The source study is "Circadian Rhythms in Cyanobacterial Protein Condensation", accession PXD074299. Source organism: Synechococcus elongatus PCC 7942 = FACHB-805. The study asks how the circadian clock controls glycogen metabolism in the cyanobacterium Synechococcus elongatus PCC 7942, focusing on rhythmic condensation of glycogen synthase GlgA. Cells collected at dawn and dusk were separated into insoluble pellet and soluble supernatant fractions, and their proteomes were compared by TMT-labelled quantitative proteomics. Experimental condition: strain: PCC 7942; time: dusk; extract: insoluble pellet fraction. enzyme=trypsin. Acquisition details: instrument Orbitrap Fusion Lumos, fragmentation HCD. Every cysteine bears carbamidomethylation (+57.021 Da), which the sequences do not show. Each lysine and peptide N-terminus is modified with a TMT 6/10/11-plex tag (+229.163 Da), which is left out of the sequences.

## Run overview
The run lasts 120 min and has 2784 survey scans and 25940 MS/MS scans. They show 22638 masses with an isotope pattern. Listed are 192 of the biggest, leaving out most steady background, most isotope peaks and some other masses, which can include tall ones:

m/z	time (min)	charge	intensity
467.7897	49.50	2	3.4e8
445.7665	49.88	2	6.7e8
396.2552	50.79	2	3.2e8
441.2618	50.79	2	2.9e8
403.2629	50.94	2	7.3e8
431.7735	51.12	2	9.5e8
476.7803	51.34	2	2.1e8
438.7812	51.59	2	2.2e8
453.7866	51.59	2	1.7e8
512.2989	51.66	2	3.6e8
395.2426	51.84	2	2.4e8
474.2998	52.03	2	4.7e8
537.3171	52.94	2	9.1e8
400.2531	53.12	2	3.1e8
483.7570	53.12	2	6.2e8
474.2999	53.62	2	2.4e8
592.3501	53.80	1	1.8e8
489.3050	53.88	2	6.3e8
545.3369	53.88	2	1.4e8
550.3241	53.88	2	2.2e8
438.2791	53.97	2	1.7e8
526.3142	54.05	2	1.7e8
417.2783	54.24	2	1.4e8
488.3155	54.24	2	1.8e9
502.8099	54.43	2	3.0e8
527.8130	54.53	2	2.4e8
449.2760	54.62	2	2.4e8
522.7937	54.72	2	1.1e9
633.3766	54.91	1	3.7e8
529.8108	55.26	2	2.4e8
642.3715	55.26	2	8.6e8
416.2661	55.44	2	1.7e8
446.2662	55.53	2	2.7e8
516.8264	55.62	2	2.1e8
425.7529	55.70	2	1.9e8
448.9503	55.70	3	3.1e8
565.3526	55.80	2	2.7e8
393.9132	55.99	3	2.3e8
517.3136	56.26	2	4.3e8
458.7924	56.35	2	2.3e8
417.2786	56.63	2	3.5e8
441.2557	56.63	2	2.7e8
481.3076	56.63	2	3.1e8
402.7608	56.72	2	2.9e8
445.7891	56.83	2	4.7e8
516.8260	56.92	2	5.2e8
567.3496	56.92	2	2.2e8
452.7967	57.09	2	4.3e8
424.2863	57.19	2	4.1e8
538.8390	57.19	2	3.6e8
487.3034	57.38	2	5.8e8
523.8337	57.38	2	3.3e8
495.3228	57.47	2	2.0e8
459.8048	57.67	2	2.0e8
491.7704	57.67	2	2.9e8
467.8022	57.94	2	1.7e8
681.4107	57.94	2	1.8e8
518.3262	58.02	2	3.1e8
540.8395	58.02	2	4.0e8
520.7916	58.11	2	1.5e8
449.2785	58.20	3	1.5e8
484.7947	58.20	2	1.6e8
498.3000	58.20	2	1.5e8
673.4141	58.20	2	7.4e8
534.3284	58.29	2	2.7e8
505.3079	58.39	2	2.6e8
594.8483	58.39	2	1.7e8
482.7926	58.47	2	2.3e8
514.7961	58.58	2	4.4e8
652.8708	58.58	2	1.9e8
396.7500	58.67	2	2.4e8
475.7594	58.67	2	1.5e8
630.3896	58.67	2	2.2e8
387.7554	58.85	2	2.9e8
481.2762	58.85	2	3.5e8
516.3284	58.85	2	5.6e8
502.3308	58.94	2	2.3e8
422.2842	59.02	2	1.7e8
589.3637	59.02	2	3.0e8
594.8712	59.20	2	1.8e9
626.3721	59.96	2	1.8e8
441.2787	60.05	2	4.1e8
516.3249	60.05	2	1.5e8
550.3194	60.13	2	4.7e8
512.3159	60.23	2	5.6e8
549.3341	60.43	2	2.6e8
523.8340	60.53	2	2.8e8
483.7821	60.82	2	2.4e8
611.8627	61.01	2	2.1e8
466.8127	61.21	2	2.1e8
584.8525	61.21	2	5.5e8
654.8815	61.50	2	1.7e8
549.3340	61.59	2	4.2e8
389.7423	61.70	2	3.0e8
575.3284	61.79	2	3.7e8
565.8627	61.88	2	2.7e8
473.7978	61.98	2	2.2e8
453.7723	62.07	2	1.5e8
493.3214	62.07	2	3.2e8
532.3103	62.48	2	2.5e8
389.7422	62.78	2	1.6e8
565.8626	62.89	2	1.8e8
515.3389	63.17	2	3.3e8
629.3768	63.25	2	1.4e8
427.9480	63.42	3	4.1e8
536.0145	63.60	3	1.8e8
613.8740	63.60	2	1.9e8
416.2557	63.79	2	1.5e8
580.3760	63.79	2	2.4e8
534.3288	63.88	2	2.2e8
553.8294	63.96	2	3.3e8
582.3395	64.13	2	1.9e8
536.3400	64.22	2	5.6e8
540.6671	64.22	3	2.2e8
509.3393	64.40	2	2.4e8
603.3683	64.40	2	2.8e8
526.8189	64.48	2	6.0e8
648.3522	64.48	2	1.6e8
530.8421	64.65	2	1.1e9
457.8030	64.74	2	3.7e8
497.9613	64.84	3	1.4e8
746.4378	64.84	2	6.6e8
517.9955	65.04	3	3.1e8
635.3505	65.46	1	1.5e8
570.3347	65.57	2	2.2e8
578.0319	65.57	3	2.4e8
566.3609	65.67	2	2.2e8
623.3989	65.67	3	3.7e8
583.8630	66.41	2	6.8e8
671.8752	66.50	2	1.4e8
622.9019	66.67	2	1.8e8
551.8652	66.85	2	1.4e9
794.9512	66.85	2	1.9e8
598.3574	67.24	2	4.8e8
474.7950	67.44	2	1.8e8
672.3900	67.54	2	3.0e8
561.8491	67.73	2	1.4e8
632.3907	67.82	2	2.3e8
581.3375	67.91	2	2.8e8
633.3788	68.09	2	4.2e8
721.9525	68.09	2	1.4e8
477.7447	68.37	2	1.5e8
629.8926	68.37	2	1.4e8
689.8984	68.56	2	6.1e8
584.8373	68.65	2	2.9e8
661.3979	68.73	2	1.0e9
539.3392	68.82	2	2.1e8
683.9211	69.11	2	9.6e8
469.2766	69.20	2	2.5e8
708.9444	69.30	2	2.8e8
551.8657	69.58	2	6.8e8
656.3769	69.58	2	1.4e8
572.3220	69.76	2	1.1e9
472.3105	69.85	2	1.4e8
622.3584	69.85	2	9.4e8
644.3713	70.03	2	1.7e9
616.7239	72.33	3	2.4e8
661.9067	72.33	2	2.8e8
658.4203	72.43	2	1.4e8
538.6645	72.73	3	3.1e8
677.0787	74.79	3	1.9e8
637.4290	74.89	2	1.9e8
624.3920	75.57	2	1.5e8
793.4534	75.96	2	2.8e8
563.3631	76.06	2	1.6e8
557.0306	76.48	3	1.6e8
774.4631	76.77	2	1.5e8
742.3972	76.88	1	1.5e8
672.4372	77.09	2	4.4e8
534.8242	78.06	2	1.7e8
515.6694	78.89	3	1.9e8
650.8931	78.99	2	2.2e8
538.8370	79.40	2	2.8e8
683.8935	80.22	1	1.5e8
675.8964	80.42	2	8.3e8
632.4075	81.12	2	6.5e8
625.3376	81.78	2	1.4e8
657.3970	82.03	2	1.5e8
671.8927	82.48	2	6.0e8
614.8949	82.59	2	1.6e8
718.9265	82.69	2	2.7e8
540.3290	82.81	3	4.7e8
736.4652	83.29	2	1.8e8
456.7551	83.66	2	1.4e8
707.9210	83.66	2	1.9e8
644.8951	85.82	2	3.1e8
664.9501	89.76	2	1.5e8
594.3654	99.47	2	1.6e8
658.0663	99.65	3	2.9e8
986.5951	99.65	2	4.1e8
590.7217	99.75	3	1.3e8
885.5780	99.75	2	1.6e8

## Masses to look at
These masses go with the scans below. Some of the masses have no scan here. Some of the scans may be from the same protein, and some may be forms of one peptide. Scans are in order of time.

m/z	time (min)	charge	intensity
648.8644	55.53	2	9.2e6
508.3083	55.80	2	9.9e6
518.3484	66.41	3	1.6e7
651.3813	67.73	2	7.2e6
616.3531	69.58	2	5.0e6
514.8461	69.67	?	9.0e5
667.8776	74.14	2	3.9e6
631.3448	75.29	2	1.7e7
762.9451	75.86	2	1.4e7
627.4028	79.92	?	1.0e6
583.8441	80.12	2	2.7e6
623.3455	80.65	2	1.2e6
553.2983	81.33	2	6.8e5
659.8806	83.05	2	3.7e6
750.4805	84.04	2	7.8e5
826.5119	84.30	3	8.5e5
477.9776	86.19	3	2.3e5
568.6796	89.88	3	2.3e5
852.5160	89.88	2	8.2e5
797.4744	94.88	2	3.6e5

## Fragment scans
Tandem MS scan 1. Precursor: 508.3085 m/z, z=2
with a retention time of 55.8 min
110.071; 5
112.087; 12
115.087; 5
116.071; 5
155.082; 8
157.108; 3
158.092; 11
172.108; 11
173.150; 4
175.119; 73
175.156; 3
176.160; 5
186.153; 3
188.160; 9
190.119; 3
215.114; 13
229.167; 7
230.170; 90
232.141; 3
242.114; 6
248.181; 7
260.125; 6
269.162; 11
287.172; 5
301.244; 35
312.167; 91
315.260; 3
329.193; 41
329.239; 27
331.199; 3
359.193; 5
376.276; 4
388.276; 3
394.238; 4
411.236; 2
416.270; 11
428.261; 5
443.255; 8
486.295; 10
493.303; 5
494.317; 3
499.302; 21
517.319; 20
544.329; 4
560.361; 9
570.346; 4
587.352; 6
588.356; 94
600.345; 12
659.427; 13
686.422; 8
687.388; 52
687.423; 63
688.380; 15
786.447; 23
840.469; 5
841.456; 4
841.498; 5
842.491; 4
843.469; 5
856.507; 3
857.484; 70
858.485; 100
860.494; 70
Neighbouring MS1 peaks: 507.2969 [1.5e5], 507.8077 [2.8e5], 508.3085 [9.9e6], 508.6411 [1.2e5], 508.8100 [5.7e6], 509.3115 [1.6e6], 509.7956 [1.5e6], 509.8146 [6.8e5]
Sequences that fit: {"VSTAVPGR": "very high"}
Assigned peaks:
* 588.356 = b4
* 312.167 = y3-NH3
* 230.170 = cleaved tag
* 175.119 = y1
* 687.423 = b5
* 329.193 = y3
* 301.244 = a1
* 329.239 = b1
* 499.302 = y5
* 517.319 = b3
* 215.114 = y2-NH3
* 659.427 = a5
* 112.087 = immonium R-NH3
* 600.345 = y6
* 416.270 = b2
* 158.092 = y1-NH3
* 560.361 = a4
* 155.082 = int PG
* 260.125 = int STA
* 242.114 = int STA-H2O
* 428.261 = y4
* 841.498 = b7
* 359.193 = int STAV
* 570.346 = b4-H2O
* 842.491 = b7 iso1
* 157.108 = y1-H2O
* 232.141 = y2
* 388.276 = a2
* 411.236 = y4-NH3

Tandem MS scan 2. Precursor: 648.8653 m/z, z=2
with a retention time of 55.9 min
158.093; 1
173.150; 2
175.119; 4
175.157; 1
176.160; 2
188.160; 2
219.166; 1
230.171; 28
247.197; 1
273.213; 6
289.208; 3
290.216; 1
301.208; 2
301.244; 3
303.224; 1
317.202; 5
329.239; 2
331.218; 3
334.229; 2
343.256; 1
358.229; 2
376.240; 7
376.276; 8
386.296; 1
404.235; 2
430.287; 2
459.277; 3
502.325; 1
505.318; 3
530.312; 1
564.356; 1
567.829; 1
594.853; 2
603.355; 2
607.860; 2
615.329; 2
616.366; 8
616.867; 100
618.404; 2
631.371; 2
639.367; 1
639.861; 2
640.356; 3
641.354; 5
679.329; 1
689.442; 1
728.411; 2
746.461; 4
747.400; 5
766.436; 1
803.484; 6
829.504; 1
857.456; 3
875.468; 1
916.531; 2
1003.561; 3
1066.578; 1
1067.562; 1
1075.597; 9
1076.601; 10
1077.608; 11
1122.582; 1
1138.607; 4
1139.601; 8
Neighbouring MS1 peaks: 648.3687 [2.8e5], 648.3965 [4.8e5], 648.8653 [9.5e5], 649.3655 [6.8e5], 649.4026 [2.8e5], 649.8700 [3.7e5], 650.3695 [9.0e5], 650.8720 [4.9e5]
Sequences that fit: {"SSM[+15.9949]GAIEK": "high"}
Assigned peaks:
* 616.867 = p-CH4SO++
* 230.171 = cleaved tag
* 376.276 = y1
* 376.240 = a2
* 317.202 = b1
* 746.461 = y5
* 505.318 = y2
* 289.208 = a1
* 640.356 = p-NH3++
* 857.456 = b7-CH4SO
* 916.531 = y7-CH4SO
* 404.235 = b2
* 639.861 = p-H2O++
* 618.404 = y3
* 615.329 = b5-CH4SO
* 728.411 = b6-CH4SO
* 689.442 = y4
* 829.504 = y6-CH4SO
* 290.216 = a1 iso1
* 679.329 = b5

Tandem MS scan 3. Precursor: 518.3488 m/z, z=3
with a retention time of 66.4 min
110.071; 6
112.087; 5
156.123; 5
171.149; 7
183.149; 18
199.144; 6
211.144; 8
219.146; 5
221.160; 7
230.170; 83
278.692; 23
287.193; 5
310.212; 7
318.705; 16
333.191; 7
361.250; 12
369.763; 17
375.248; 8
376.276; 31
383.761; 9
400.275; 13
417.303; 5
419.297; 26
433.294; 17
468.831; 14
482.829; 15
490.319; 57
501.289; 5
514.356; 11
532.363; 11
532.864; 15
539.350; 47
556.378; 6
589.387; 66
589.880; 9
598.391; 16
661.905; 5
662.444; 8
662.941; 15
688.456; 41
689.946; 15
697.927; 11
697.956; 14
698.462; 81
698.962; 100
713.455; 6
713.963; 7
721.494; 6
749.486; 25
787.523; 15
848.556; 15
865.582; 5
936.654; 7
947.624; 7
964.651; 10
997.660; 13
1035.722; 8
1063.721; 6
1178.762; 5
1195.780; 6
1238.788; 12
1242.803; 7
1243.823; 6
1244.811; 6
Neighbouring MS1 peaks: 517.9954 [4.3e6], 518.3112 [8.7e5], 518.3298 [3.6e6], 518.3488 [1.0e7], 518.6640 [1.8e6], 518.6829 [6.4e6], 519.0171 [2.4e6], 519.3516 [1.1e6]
Sequences that fit: {"GLRPIVVVNK": "very high"}
Assigned peaks:
* 230.170 = cleaved tag
* 589.387 = y3
* 490.319 = y2
* 539.350 = b3-NH3
* 688.456 = y4
* 376.276 = y1
* 749.486 = b5-NH3
* 278.692 = b3++
* 183.149 = int PI-CO
* 433.294 = b6++
* 318.705 = b4-NH3++
* 482.829 = b7++
* 848.556 = b6-NH3
* 787.523 = y5
* 400.275 = b2
* 997.660 = y7
* 532.363 = b8++
* 964.651 = b7
* 383.761 = b5++
* 1035.722 = a8
* 211.144 = int PI
* 375.248 = b5-NH3++
* 936.654 = a7
* 947.624 = b7-NH3
* 310.212 = int PIV
* 171.149 = int VV-CO
* 1063.721 = b8
* 199.144 = int VV
* 556.378 = b3
* 287.193 = b1
* 112.087 = immonium R-NH3
* 865.582 = b6

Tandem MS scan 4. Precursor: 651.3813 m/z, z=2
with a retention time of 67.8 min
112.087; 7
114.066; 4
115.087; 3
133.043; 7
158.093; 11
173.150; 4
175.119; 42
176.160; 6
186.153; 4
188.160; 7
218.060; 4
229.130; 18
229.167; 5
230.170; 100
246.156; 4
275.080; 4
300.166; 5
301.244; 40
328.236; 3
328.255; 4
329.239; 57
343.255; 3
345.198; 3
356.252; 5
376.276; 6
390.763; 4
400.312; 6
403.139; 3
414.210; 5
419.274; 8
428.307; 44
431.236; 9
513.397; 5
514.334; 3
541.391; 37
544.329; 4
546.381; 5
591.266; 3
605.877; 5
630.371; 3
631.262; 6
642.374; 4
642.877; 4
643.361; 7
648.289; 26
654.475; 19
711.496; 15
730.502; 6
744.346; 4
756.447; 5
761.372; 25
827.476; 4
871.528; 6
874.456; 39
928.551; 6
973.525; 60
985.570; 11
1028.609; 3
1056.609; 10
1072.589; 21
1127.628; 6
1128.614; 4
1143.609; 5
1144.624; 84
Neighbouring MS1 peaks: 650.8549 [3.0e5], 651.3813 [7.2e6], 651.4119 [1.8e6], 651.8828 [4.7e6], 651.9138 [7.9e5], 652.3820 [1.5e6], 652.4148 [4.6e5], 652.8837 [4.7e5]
Sequences that fit: {"VVLLGCGGAAR": "very high"}
Assigned peaks:
* 230.170 = cleaved tag
* 973.525 = y10
* 329.239 = b1
* 428.307 = b2
* 175.119 = y1
* 301.244 = a1
* 874.456 = y9
* 541.391 = b3
* 648.289 = y7
* 761.372 = y8
* 654.475 = b4
* 229.130 = y2-NH3
* 711.496 = b5
* 985.570 = b8
* 158.093 = y1-NH3
* 1056.609 = b9
* 431.236 = y5
* 112.087 = immonium R-NH3
* 133.043 = immonium C(cam)
* 400.312 = a2
* 631.262 = y7-NH3
* 871.528 = b6
* 928.551 = b7
* 414.210 = y5-NH3
* 513.397 = a3
* 300.166 = y3-NH3
* 642.877 = p-H2O++ iso1
* 275.080 = int GCG
* 744.346 = y8-NH3
* 246.156 = y2
* 642.374 = p-H2O++
* 218.060 = int GC
* 591.266 = y6
* 1028.609 = a9
Likely also present: DNIALAVK/2 at m/z 651.41, with y1 376.276, y3 546.381, b4 643.361, y5 730.502, b5 756.447, b6 827.476

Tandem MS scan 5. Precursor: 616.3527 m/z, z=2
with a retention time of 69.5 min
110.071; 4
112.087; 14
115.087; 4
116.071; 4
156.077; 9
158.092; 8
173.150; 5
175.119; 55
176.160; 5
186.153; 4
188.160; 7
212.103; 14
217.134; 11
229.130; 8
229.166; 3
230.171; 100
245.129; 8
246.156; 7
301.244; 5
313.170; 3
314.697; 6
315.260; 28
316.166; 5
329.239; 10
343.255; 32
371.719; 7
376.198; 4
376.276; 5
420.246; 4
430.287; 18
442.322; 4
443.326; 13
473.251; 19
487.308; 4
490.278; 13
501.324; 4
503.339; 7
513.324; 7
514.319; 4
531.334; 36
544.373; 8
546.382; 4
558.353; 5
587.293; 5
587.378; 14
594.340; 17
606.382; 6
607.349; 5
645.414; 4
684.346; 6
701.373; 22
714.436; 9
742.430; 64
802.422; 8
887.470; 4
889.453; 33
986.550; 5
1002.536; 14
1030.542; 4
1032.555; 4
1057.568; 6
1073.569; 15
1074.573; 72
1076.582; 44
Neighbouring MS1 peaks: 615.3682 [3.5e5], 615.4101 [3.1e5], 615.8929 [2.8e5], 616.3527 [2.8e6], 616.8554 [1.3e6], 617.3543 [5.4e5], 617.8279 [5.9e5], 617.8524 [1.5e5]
Sequences that fit: {"LSTPNPFAR": "very high"}
Assigned peaks:
* 230.171 = cleaved tag
* 742.430 = b5
* 175.119 = y1
* 531.334 = b3
* 889.453 = y8
* 343.255 = b1
* 315.260 = a1
* 701.373 = y6
* 473.251 = y4-NH3
* 430.287 = b2
* 112.087 = immonium R-NH3
* 212.103 = int PN
* 490.278 = y4
* 217.134 = int PF-CO
* 714.436 = a5
* 245.129 = int PF
* 229.130 = y2-NH3
* 158.092 = y1-NH3
* 802.422 = y7
* 513.324 = b3-H2O
* 503.339 = a3
* 246.156 = y2
* 684.346 = y6-NH3
* 607.349 = p-H2O++
* 316.166 = int PFA
* 986.550 = b7
* 587.293 = y5-NH3
* 376.198 = y3-NH3
* 514.319 = b3-H2O iso1

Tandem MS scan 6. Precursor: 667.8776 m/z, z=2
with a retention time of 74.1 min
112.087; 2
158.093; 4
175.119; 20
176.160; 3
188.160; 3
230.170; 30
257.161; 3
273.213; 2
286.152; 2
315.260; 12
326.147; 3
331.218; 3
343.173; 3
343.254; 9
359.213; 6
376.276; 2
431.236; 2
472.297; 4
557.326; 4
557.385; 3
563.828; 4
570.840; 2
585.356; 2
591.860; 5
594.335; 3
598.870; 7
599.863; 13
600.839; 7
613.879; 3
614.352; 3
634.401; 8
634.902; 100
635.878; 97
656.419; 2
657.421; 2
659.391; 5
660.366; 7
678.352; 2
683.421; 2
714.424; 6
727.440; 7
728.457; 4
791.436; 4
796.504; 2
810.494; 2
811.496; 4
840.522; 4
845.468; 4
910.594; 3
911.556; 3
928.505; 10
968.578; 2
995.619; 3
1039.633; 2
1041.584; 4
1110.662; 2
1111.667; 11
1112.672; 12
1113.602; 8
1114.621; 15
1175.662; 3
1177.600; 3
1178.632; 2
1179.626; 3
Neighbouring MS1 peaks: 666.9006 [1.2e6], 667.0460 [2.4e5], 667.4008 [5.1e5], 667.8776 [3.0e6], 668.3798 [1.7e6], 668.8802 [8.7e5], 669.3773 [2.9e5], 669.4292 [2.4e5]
Sequences that fit: {"LM[+15.9949]MGLLAGQR": "high", "LMM[+15.9949]GLLAGQR": "very low"}
The site of the modification is ambiguous.
Assigned peaks (top candidate):
* 635.878 = p-CH4SO++
* 230.170 = cleaved tag
* 175.119 = y1
* 315.260 = a1
* 928.505 = y9-CH4SO
* 343.254 = b1
* 727.440 = b5-CH4SO
* 714.424 = y7
* 845.468 = y8
* 158.093 = y1-NH3
* 557.326 = b3-CH4SO
* 791.436 = b5
* 840.522 = b6-CH4SO
* 614.352 = b4-CH4SO
* 911.556 = b7-CH4SO
* 343.173 = y3-NH3
* 112.087 = immonium R-NH3
* 678.352 = b4
* 968.578 = b8-CH4SO
* 431.236 = y4
* 286.152 = y2-NH3

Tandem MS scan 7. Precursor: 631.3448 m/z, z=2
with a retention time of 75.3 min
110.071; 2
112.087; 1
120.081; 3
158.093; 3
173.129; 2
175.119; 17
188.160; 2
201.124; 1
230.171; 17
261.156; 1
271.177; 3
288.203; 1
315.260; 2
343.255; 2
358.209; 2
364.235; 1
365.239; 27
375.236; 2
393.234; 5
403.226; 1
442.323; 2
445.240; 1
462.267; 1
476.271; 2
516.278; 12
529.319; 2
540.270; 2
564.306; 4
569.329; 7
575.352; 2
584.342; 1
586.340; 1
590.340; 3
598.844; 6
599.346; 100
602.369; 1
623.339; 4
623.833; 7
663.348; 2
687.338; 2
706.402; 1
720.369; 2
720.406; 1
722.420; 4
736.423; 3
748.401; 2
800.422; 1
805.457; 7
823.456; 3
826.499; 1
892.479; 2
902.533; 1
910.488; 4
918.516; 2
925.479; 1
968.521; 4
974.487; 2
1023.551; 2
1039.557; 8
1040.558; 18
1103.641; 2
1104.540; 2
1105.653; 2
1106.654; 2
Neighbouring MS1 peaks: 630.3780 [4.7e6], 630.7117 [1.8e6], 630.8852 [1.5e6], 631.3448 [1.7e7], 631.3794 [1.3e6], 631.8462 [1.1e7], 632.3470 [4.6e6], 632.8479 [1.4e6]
Sequences that fit: {"YM[+15.9949]FLSSIR": "very high"}
Assigned peaks:
* 599.346 = p-CH4SO++
* 365.239 = a1
* 230.171 = cleaved tag
* 175.119 = y1
* 805.457 = y7-CH4SO
* 393.234 = b1
* 910.488 = b6-CH4SO
* 623.339 = b3-CH4SO
* 722.420 = y6
* 158.093 = y1-NH3
* 823.456 = b5-CH4SO
* 271.177 = y2-NH3
* 736.423 = b4-CH4SO
* 120.081 = immonium F
* 540.270 = b2
* 687.338 = b3
* 358.209 = y3-NH3
* 476.271 = b2-CH4SO
* 375.236 = y3
* 974.487 = b6
* 575.352 = y5
* 445.240 = y4-NH3
* 462.267 = y4
* 288.203 = y2
* 800.422 = b4
* 112.087 = immonium R-NH3

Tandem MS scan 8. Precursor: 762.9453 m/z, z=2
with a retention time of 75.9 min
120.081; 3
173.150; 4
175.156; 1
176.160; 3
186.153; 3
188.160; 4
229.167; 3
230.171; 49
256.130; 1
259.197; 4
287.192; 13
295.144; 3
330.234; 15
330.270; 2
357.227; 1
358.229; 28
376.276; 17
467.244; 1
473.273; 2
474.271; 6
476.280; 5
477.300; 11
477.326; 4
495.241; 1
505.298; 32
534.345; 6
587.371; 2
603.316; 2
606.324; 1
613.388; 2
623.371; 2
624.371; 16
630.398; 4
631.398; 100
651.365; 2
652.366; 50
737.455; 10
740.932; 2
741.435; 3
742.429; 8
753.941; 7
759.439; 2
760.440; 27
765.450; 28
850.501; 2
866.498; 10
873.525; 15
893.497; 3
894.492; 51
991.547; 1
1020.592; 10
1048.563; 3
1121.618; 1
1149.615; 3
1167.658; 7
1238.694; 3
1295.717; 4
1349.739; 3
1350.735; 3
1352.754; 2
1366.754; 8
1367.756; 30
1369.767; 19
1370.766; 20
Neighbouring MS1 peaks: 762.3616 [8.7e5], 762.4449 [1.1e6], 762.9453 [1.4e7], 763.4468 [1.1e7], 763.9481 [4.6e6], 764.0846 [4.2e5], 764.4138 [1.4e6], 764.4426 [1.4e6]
Sequences that fit: {"GAFFIEPGTK": "very high"}
Assigned peaks:
* 631.398 = y4
* 894.492 = b6
* 652.366 = b4
* 230.171 = cleaved tag
* 505.298 = b3
* 765.450 = b5
* 358.229 = b2
* 760.440 = y5
* 376.276 = y1
* 624.371 = a4
* 330.234 = a2
* 873.525 = y6
* 287.192 = b1
* 477.300 = a3
* 866.498 = a6
* 1020.592 = y7
* 737.455 = a5
* 742.429 = y5-H2O
* 1167.658 = y8
* 753.941 = p-H2O++
* 534.345 = y3
* 259.197 = a1
* 477.326 = y2
* 120.081 = immonium F
* 1149.615 = b9
* 1048.563 = b8
* 295.144 = int FF
* 1238.694 = y9
* 613.388 = y4-H2O
* 256.130 = int PGT
* 1121.618 = a9
* 991.547 = b7

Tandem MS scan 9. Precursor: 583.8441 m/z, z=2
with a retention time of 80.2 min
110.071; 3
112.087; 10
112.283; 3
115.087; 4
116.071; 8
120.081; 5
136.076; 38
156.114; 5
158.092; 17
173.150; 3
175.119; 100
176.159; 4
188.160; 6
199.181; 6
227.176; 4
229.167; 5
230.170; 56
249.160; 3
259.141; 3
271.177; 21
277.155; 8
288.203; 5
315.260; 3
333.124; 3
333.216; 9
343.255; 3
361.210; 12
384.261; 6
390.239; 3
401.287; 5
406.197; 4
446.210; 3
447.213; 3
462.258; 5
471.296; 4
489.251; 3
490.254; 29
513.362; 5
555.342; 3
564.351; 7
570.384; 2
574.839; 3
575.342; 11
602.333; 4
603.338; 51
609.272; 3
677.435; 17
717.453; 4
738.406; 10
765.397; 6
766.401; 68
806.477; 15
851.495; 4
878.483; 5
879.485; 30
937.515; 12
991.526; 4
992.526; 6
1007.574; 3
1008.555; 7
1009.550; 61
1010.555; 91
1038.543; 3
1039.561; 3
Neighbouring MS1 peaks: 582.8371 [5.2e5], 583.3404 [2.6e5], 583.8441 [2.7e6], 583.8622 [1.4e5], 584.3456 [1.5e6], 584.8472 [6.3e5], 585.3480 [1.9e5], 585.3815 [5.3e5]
Sequences that fit: {"MELYLIR": "very high"}
Assigned peaks:
* 175.119 = y1
* 766.401 = b4
* 230.170 = cleaved tag
* 603.338 = b3
* 136.076 = immonium Y
* 879.485 = b5
* 490.254 = b2
* 271.177 = y2-NH3
* 677.435 = y5
* 158.092 = y1-NH3
* 806.477 = y6
* 361.210 = b1
* 112.087 = immonium R-NH3
* 738.406 = a4
* 333.216 = a1
* 277.155 = int LY
* 564.351 = y4
* 199.181 = int LI-CO
* 384.261 = y3-NH3
* 462.258 = a2
* 401.287 = y3
* 288.203 = y2
* 227.176 = int LI
* 406.197 = int ELY
* 851.495 = a5
* 390.239 = int LYL
* 249.160 = int LY-CO
* 574.839 = p-H2O++

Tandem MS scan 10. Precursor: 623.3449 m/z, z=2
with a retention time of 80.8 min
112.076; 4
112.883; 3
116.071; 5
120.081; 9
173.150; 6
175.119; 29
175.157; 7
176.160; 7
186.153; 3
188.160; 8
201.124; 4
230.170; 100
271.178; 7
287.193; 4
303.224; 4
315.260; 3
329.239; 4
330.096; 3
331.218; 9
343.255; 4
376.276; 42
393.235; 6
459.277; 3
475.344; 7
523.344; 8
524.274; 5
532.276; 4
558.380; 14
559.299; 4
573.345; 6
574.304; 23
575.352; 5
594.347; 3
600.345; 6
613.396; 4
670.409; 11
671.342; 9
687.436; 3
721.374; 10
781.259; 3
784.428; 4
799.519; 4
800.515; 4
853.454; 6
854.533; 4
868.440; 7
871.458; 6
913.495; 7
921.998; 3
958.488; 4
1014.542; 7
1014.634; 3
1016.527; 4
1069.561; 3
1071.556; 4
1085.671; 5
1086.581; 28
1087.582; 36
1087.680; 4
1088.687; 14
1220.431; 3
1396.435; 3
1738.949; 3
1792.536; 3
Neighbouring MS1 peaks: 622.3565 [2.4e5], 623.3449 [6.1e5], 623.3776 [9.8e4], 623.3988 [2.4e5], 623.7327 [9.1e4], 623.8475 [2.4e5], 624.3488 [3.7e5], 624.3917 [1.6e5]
Relative to scan 7, this peptide measures about 16.00 Da lighter. The peaks in common include scan 7's b1, y1 and y5. Moved by the same mass: that scan's b2 to 524.274, b3 to 671.342, b4 to 784.428, b6 to 958.488.
Sequences that fit: {"YMFLSSIR": "very high"}
Assigned peaks:
* 230.170 = cleaved tag
* 175.119 = y1
* 120.081 = immonium F
* 671.342 = b3
* 271.178 = y2-NH3
* 871.458 = b5
* 393.235 = b1
* 853.454 = y7
* 575.352 = y5
* 524.274 = b2
* 784.428 = b4
* 958.488 = b6

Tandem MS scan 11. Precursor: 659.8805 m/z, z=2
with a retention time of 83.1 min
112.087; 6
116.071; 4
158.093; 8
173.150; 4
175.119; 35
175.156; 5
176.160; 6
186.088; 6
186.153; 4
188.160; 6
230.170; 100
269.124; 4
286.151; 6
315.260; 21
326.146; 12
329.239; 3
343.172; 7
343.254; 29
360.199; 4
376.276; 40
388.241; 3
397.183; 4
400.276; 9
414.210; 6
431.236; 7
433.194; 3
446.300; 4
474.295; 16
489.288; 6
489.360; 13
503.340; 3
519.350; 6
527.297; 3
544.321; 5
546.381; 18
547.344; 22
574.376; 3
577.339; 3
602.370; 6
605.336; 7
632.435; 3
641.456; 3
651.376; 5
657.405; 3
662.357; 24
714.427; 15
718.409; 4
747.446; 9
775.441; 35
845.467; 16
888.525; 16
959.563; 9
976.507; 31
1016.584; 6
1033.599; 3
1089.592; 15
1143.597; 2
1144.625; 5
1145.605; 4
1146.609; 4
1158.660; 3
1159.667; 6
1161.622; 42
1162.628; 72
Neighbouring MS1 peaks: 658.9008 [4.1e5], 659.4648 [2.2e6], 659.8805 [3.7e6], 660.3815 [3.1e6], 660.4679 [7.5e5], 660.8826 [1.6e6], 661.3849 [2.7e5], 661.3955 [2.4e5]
Relative to scan 6, the neutral mass is about 15.99 Da lighter. Shared peaks include scan 6's b1, y1, y4, y7 and y8. Moved by the same mass: scan 6's b4 to 662.357, b5 to 775.441.
Sequences that fit: {"LMMGLLAGQR": "very high"}
Assigned peaks:
* 230.170 = cleaved tag
* 775.441 = b5
* 175.119 = y1
* 976.507 = y9
* 343.254 = b1
* 662.357 = b4
* 315.260 = a1
* 888.525 = b6
* 474.295 = b2
* 845.467 = y8
* 714.427 = y7
* 959.563 = b7
* 747.446 = a5
* 158.093 = y1-NH3
* 431.236 = y4
* 605.336 = b3
* 343.172 = y3-NH3
* 414.210 = y4-NH3
* 286.151 = y2-NH3
* 186.088 = int GQ
* 112.087 = immonium R-NH3
* 1016.584 = b8
* 544.321 = y5
* 360.199 = y3
* 446.300 = a2
* 433.194 = int MMGL
* 657.405 = y6
* 527.297 = y5-NH3
* 577.339 = a3

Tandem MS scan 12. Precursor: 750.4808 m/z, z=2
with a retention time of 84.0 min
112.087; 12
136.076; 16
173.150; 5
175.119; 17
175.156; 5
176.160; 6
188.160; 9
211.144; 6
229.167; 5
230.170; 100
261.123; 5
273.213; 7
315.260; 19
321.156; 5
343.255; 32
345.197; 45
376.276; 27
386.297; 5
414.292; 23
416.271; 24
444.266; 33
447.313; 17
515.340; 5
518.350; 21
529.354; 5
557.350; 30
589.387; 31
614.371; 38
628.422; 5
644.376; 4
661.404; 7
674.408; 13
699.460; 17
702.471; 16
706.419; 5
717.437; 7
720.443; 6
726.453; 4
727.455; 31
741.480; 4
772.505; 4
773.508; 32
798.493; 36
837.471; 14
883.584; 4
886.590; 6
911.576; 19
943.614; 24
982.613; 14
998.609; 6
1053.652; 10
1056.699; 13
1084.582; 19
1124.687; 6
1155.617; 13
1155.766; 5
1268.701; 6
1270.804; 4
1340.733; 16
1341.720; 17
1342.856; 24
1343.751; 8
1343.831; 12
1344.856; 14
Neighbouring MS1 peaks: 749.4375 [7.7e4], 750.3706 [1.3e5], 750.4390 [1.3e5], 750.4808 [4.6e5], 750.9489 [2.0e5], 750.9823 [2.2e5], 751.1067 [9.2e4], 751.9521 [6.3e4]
Sequences that fit: {"DVLGIAIAAAK": "very high"}
Assigned peaks:
* 230.170 = cleaved tag
* 345.197 = b1
* 614.371 = b4
* 798.493 = b6
* 444.266 = b2
* 773.508 = y6
* 589.387 = y4
* 727.455 = b5
* 557.350 = b3
* 376.276 = y1
* 416.271 = a2
* 943.614 = y8
* 518.350 = y3
* 911.576 = b7
* 447.313 = y2
* 699.460 = a5
* 702.471 = y5
* 982.613 = b8
* 1056.699 = y9
* 1053.652 = b9
* 886.590 = y7
* 1124.687 = b10
* 529.354 = a3
* 1155.766 = y10
* 883.584 = a7
* 741.480 = p-H2O++

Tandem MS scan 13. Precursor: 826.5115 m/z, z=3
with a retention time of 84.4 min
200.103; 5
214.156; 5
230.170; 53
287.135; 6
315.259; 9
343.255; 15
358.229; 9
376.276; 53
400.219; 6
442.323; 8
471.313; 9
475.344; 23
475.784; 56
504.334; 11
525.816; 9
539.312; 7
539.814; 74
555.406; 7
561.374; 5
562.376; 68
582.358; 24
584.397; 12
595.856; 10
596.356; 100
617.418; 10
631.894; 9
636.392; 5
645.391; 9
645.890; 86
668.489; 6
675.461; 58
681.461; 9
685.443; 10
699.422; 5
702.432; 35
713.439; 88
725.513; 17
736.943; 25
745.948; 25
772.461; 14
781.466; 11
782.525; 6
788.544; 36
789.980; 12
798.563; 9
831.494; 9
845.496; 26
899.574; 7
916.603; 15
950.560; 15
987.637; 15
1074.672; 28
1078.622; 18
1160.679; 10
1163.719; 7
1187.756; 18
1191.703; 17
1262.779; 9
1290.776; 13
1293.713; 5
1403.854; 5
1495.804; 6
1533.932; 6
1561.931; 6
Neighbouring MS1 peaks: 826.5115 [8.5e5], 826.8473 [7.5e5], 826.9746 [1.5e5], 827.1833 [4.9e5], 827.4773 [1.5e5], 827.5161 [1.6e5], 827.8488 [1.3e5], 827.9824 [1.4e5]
Sequences that fit: {"RPVVPGDQLVLSAQLLSVK": "very high"}
Assigned peaks:
* 596.356 = b9++
* 645.890 = b10++
* 539.814 = b8++
* 562.376 = y3
* 675.461 = y4
* 475.784 = b7++
* 376.276 = y1
* 230.170 = cleaved tag
* 788.544 = y5
* 702.432 = b11++
* 1074.672 = y8
* 845.496 = b14++
* 745.948 = b12++
* 736.943 = b12-H2O++
* 475.344 = y2
* 1187.756 = y9
* 1078.622 = b8
* 1191.703 = b9
* 950.560 = b7
* 916.603 = y6
* 987.637 = y7
* 772.461 = b13-H2O++
* 1290.776 = b10
* 781.466 = b13++
* 681.461 = b4
* 1262.779 = a10
* 899.574 = y6-NH3
* 1163.719 = a9
* 1533.932 = a13
* 287.135 = int SAQ
* 400.219 = int LSAQ
* 1561.931 = b13
* 1403.854 = b11
* 200.103 = int AQ

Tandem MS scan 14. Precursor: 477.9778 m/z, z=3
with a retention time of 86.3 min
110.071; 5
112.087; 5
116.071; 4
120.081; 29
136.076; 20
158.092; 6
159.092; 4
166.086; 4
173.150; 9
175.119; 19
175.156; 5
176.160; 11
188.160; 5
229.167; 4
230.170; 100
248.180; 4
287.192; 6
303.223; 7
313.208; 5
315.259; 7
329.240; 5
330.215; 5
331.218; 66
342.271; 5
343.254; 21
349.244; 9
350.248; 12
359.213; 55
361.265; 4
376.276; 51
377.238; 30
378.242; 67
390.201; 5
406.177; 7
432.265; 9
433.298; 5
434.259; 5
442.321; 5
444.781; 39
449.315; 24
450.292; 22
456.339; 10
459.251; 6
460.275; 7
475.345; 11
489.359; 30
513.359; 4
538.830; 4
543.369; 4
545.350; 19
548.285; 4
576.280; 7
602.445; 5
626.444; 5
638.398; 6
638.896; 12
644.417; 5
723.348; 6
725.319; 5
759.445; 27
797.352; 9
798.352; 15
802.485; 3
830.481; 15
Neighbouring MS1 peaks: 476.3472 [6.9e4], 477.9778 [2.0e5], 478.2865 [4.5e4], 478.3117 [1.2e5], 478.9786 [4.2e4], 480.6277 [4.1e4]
Sequences that fit: {"TTLVDALLK": "very high"}
Assigned peaks:
* 230.170 = cleaved tag
* 331.218 = b1
* 376.276 = y1
* 489.359 = y2
* 759.445 = b5
* 545.350 = b3
* 830.481 = b6
* 432.265 = b2
* 303.223 = a1
* 602.445 = y3
* 644.417 = b4
* 802.485 = a6

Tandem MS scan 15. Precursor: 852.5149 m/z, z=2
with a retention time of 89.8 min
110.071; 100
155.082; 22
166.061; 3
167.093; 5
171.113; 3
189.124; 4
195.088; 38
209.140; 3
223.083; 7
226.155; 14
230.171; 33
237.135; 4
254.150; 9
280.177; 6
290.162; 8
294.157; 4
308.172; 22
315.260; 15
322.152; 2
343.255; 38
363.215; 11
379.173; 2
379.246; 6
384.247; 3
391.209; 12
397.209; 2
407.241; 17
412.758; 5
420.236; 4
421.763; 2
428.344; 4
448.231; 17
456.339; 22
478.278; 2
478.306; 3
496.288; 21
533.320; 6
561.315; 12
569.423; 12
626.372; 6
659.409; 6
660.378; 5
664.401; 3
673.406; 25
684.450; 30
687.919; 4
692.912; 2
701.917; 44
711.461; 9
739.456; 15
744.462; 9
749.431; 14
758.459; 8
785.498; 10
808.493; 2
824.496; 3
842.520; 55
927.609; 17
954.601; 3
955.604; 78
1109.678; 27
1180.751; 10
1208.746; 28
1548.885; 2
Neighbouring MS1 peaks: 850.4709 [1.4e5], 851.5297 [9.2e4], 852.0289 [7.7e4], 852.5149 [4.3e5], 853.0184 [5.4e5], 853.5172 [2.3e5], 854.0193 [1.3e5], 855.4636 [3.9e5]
Sequences that fit: {"LILDTGLPGVHGLVA": "very high"}
Assigned peaks:
* 110.071 = immonium H
* 955.604 = b7
* 842.520 = b6
* 701.917 = b12++
* 343.255 = b1
* 195.088 = int HG
* 230.171 = cleaved tag
* 684.450 = b4
* 1208.746 = b10
* 1109.678 = b9
* 673.406 = b11++
* 456.339 = b2
* 308.172 = int HGL
* 155.082 = int PG
* 496.288 = y5
* 927.609 = a7
* 448.231 = int PGVHG
* 407.241 = int VHGL
* 315.260 = a1
* 749.431 = y8
* 561.315 = int PGVHGL
* 391.209 = int PGVH
* 569.423 = b3
* 785.498 = b5
* 1180.751 = a10
* 254.150 = int PGV
* 758.459 = b13++
* 167.093 = int HG-CO
* 294.157 = int GVH
* 189.124 = y2
* 428.344 = a2
* 237.135 = int VH
* 209.140 = int VH-CO
* 171.113 = y2-H2O
* 664.401 = b11-H2O++
* 692.912 = b12-H2O++

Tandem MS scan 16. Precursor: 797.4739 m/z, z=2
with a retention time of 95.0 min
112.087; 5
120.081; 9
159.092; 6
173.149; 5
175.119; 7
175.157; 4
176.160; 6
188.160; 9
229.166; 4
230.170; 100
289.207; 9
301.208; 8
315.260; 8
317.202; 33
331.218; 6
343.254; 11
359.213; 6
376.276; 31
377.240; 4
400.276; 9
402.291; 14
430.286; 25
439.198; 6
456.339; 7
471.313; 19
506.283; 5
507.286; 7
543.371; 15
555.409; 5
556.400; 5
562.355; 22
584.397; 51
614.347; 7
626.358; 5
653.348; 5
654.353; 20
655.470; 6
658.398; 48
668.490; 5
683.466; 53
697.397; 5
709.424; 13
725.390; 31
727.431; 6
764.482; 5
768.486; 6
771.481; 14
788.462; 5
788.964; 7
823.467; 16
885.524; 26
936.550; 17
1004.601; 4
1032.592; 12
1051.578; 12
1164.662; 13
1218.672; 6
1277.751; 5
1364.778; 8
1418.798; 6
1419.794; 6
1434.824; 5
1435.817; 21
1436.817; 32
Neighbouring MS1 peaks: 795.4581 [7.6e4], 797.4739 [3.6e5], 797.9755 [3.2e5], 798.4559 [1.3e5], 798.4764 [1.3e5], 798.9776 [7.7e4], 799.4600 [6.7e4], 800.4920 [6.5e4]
Sequences that fit: {"SILDLNFWK": "very high"}
Assigned peaks:
* 230.170 = cleaved tag
* 658.398 = b4
* 317.202 = b1
* 376.276 = y1
* 885.524 = b6
* 430.286 = b2
* 562.355 = y2
* 936.550 = y5
* 823.467 = y4
* 543.371 = b3
* 771.481 = b5
* 402.291 = a2
* 709.424 = y3
* 1164.662 = y7
* 1032.592 = b7
* 1051.578 = y6
* 120.081 = immonium F
* 289.207 = a1
* 788.964 = p-NH3++
* 159.092 = immonium W
* 1218.672 = b8
* 788.462 = p-H2O++
* 1277.751 = y8
* 1004.601 = a7

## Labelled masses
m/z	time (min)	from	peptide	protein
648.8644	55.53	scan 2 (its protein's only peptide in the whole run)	SSM[+15.9949]GAIEK	frr (rests on one peptide)
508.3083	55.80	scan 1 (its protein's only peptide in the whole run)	VSTAVPGR	Type IV pilus assembly protein PilM (Q31KD6) (rests on one peptide)
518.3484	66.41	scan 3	GLRPIVVVNK	bipA
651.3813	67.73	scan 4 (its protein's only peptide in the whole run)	VVLLGCGGAAR	aroE (rests on one peptide)
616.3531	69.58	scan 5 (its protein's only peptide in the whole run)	LSTPNPFAR	dnaA (rests on one peptide)
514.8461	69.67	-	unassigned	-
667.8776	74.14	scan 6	LM[+15.9949]MGLLAGQR (site uncertain)	aroA
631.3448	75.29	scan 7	YM[+15.9949]FLSSIR	PRC-barrel domain-containing protein (Q31LJ5)
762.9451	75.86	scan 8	GAFFIEPGTK	bipA
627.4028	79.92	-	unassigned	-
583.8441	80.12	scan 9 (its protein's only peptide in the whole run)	MELYLIR	Phosphohistidine phosphatase, SixA (Q31QM4) (rests on one peptide)
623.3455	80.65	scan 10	YMFLSSIR	PRC-barrel domain-containing protein (Q31LJ5)
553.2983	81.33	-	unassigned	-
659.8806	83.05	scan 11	LMMGLLAGQR	aroA
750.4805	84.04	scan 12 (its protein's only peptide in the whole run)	DVLGIAIAAAK	ruvB (rests on one peptide)
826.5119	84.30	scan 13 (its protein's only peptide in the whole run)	RPVVPGDQLVLSAQLLSVK	fabZ (rests on one peptide)
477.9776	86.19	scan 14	TTLVDALLK	bipA
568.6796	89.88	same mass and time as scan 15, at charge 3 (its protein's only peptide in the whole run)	LILDTGLPGVHGLVA	smc (rests on one peptide)
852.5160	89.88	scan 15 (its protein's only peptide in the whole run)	LILDTGLPGVHGLVA	smc (rests on one peptide)
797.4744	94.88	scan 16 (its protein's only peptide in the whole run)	SILDLNFWK	Diguanylate cyclase (GGDEF domain) with PAS/PAC sensor (Q31M78) (rests on one peptide)

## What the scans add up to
- Scans 3, 8 and 14: 3 peptides of Large ribosomal subunit assembly factor BipA (bipA, Q31N14). These scans cover residues 19-27, 120-129 and 507-516 of its 597 residues.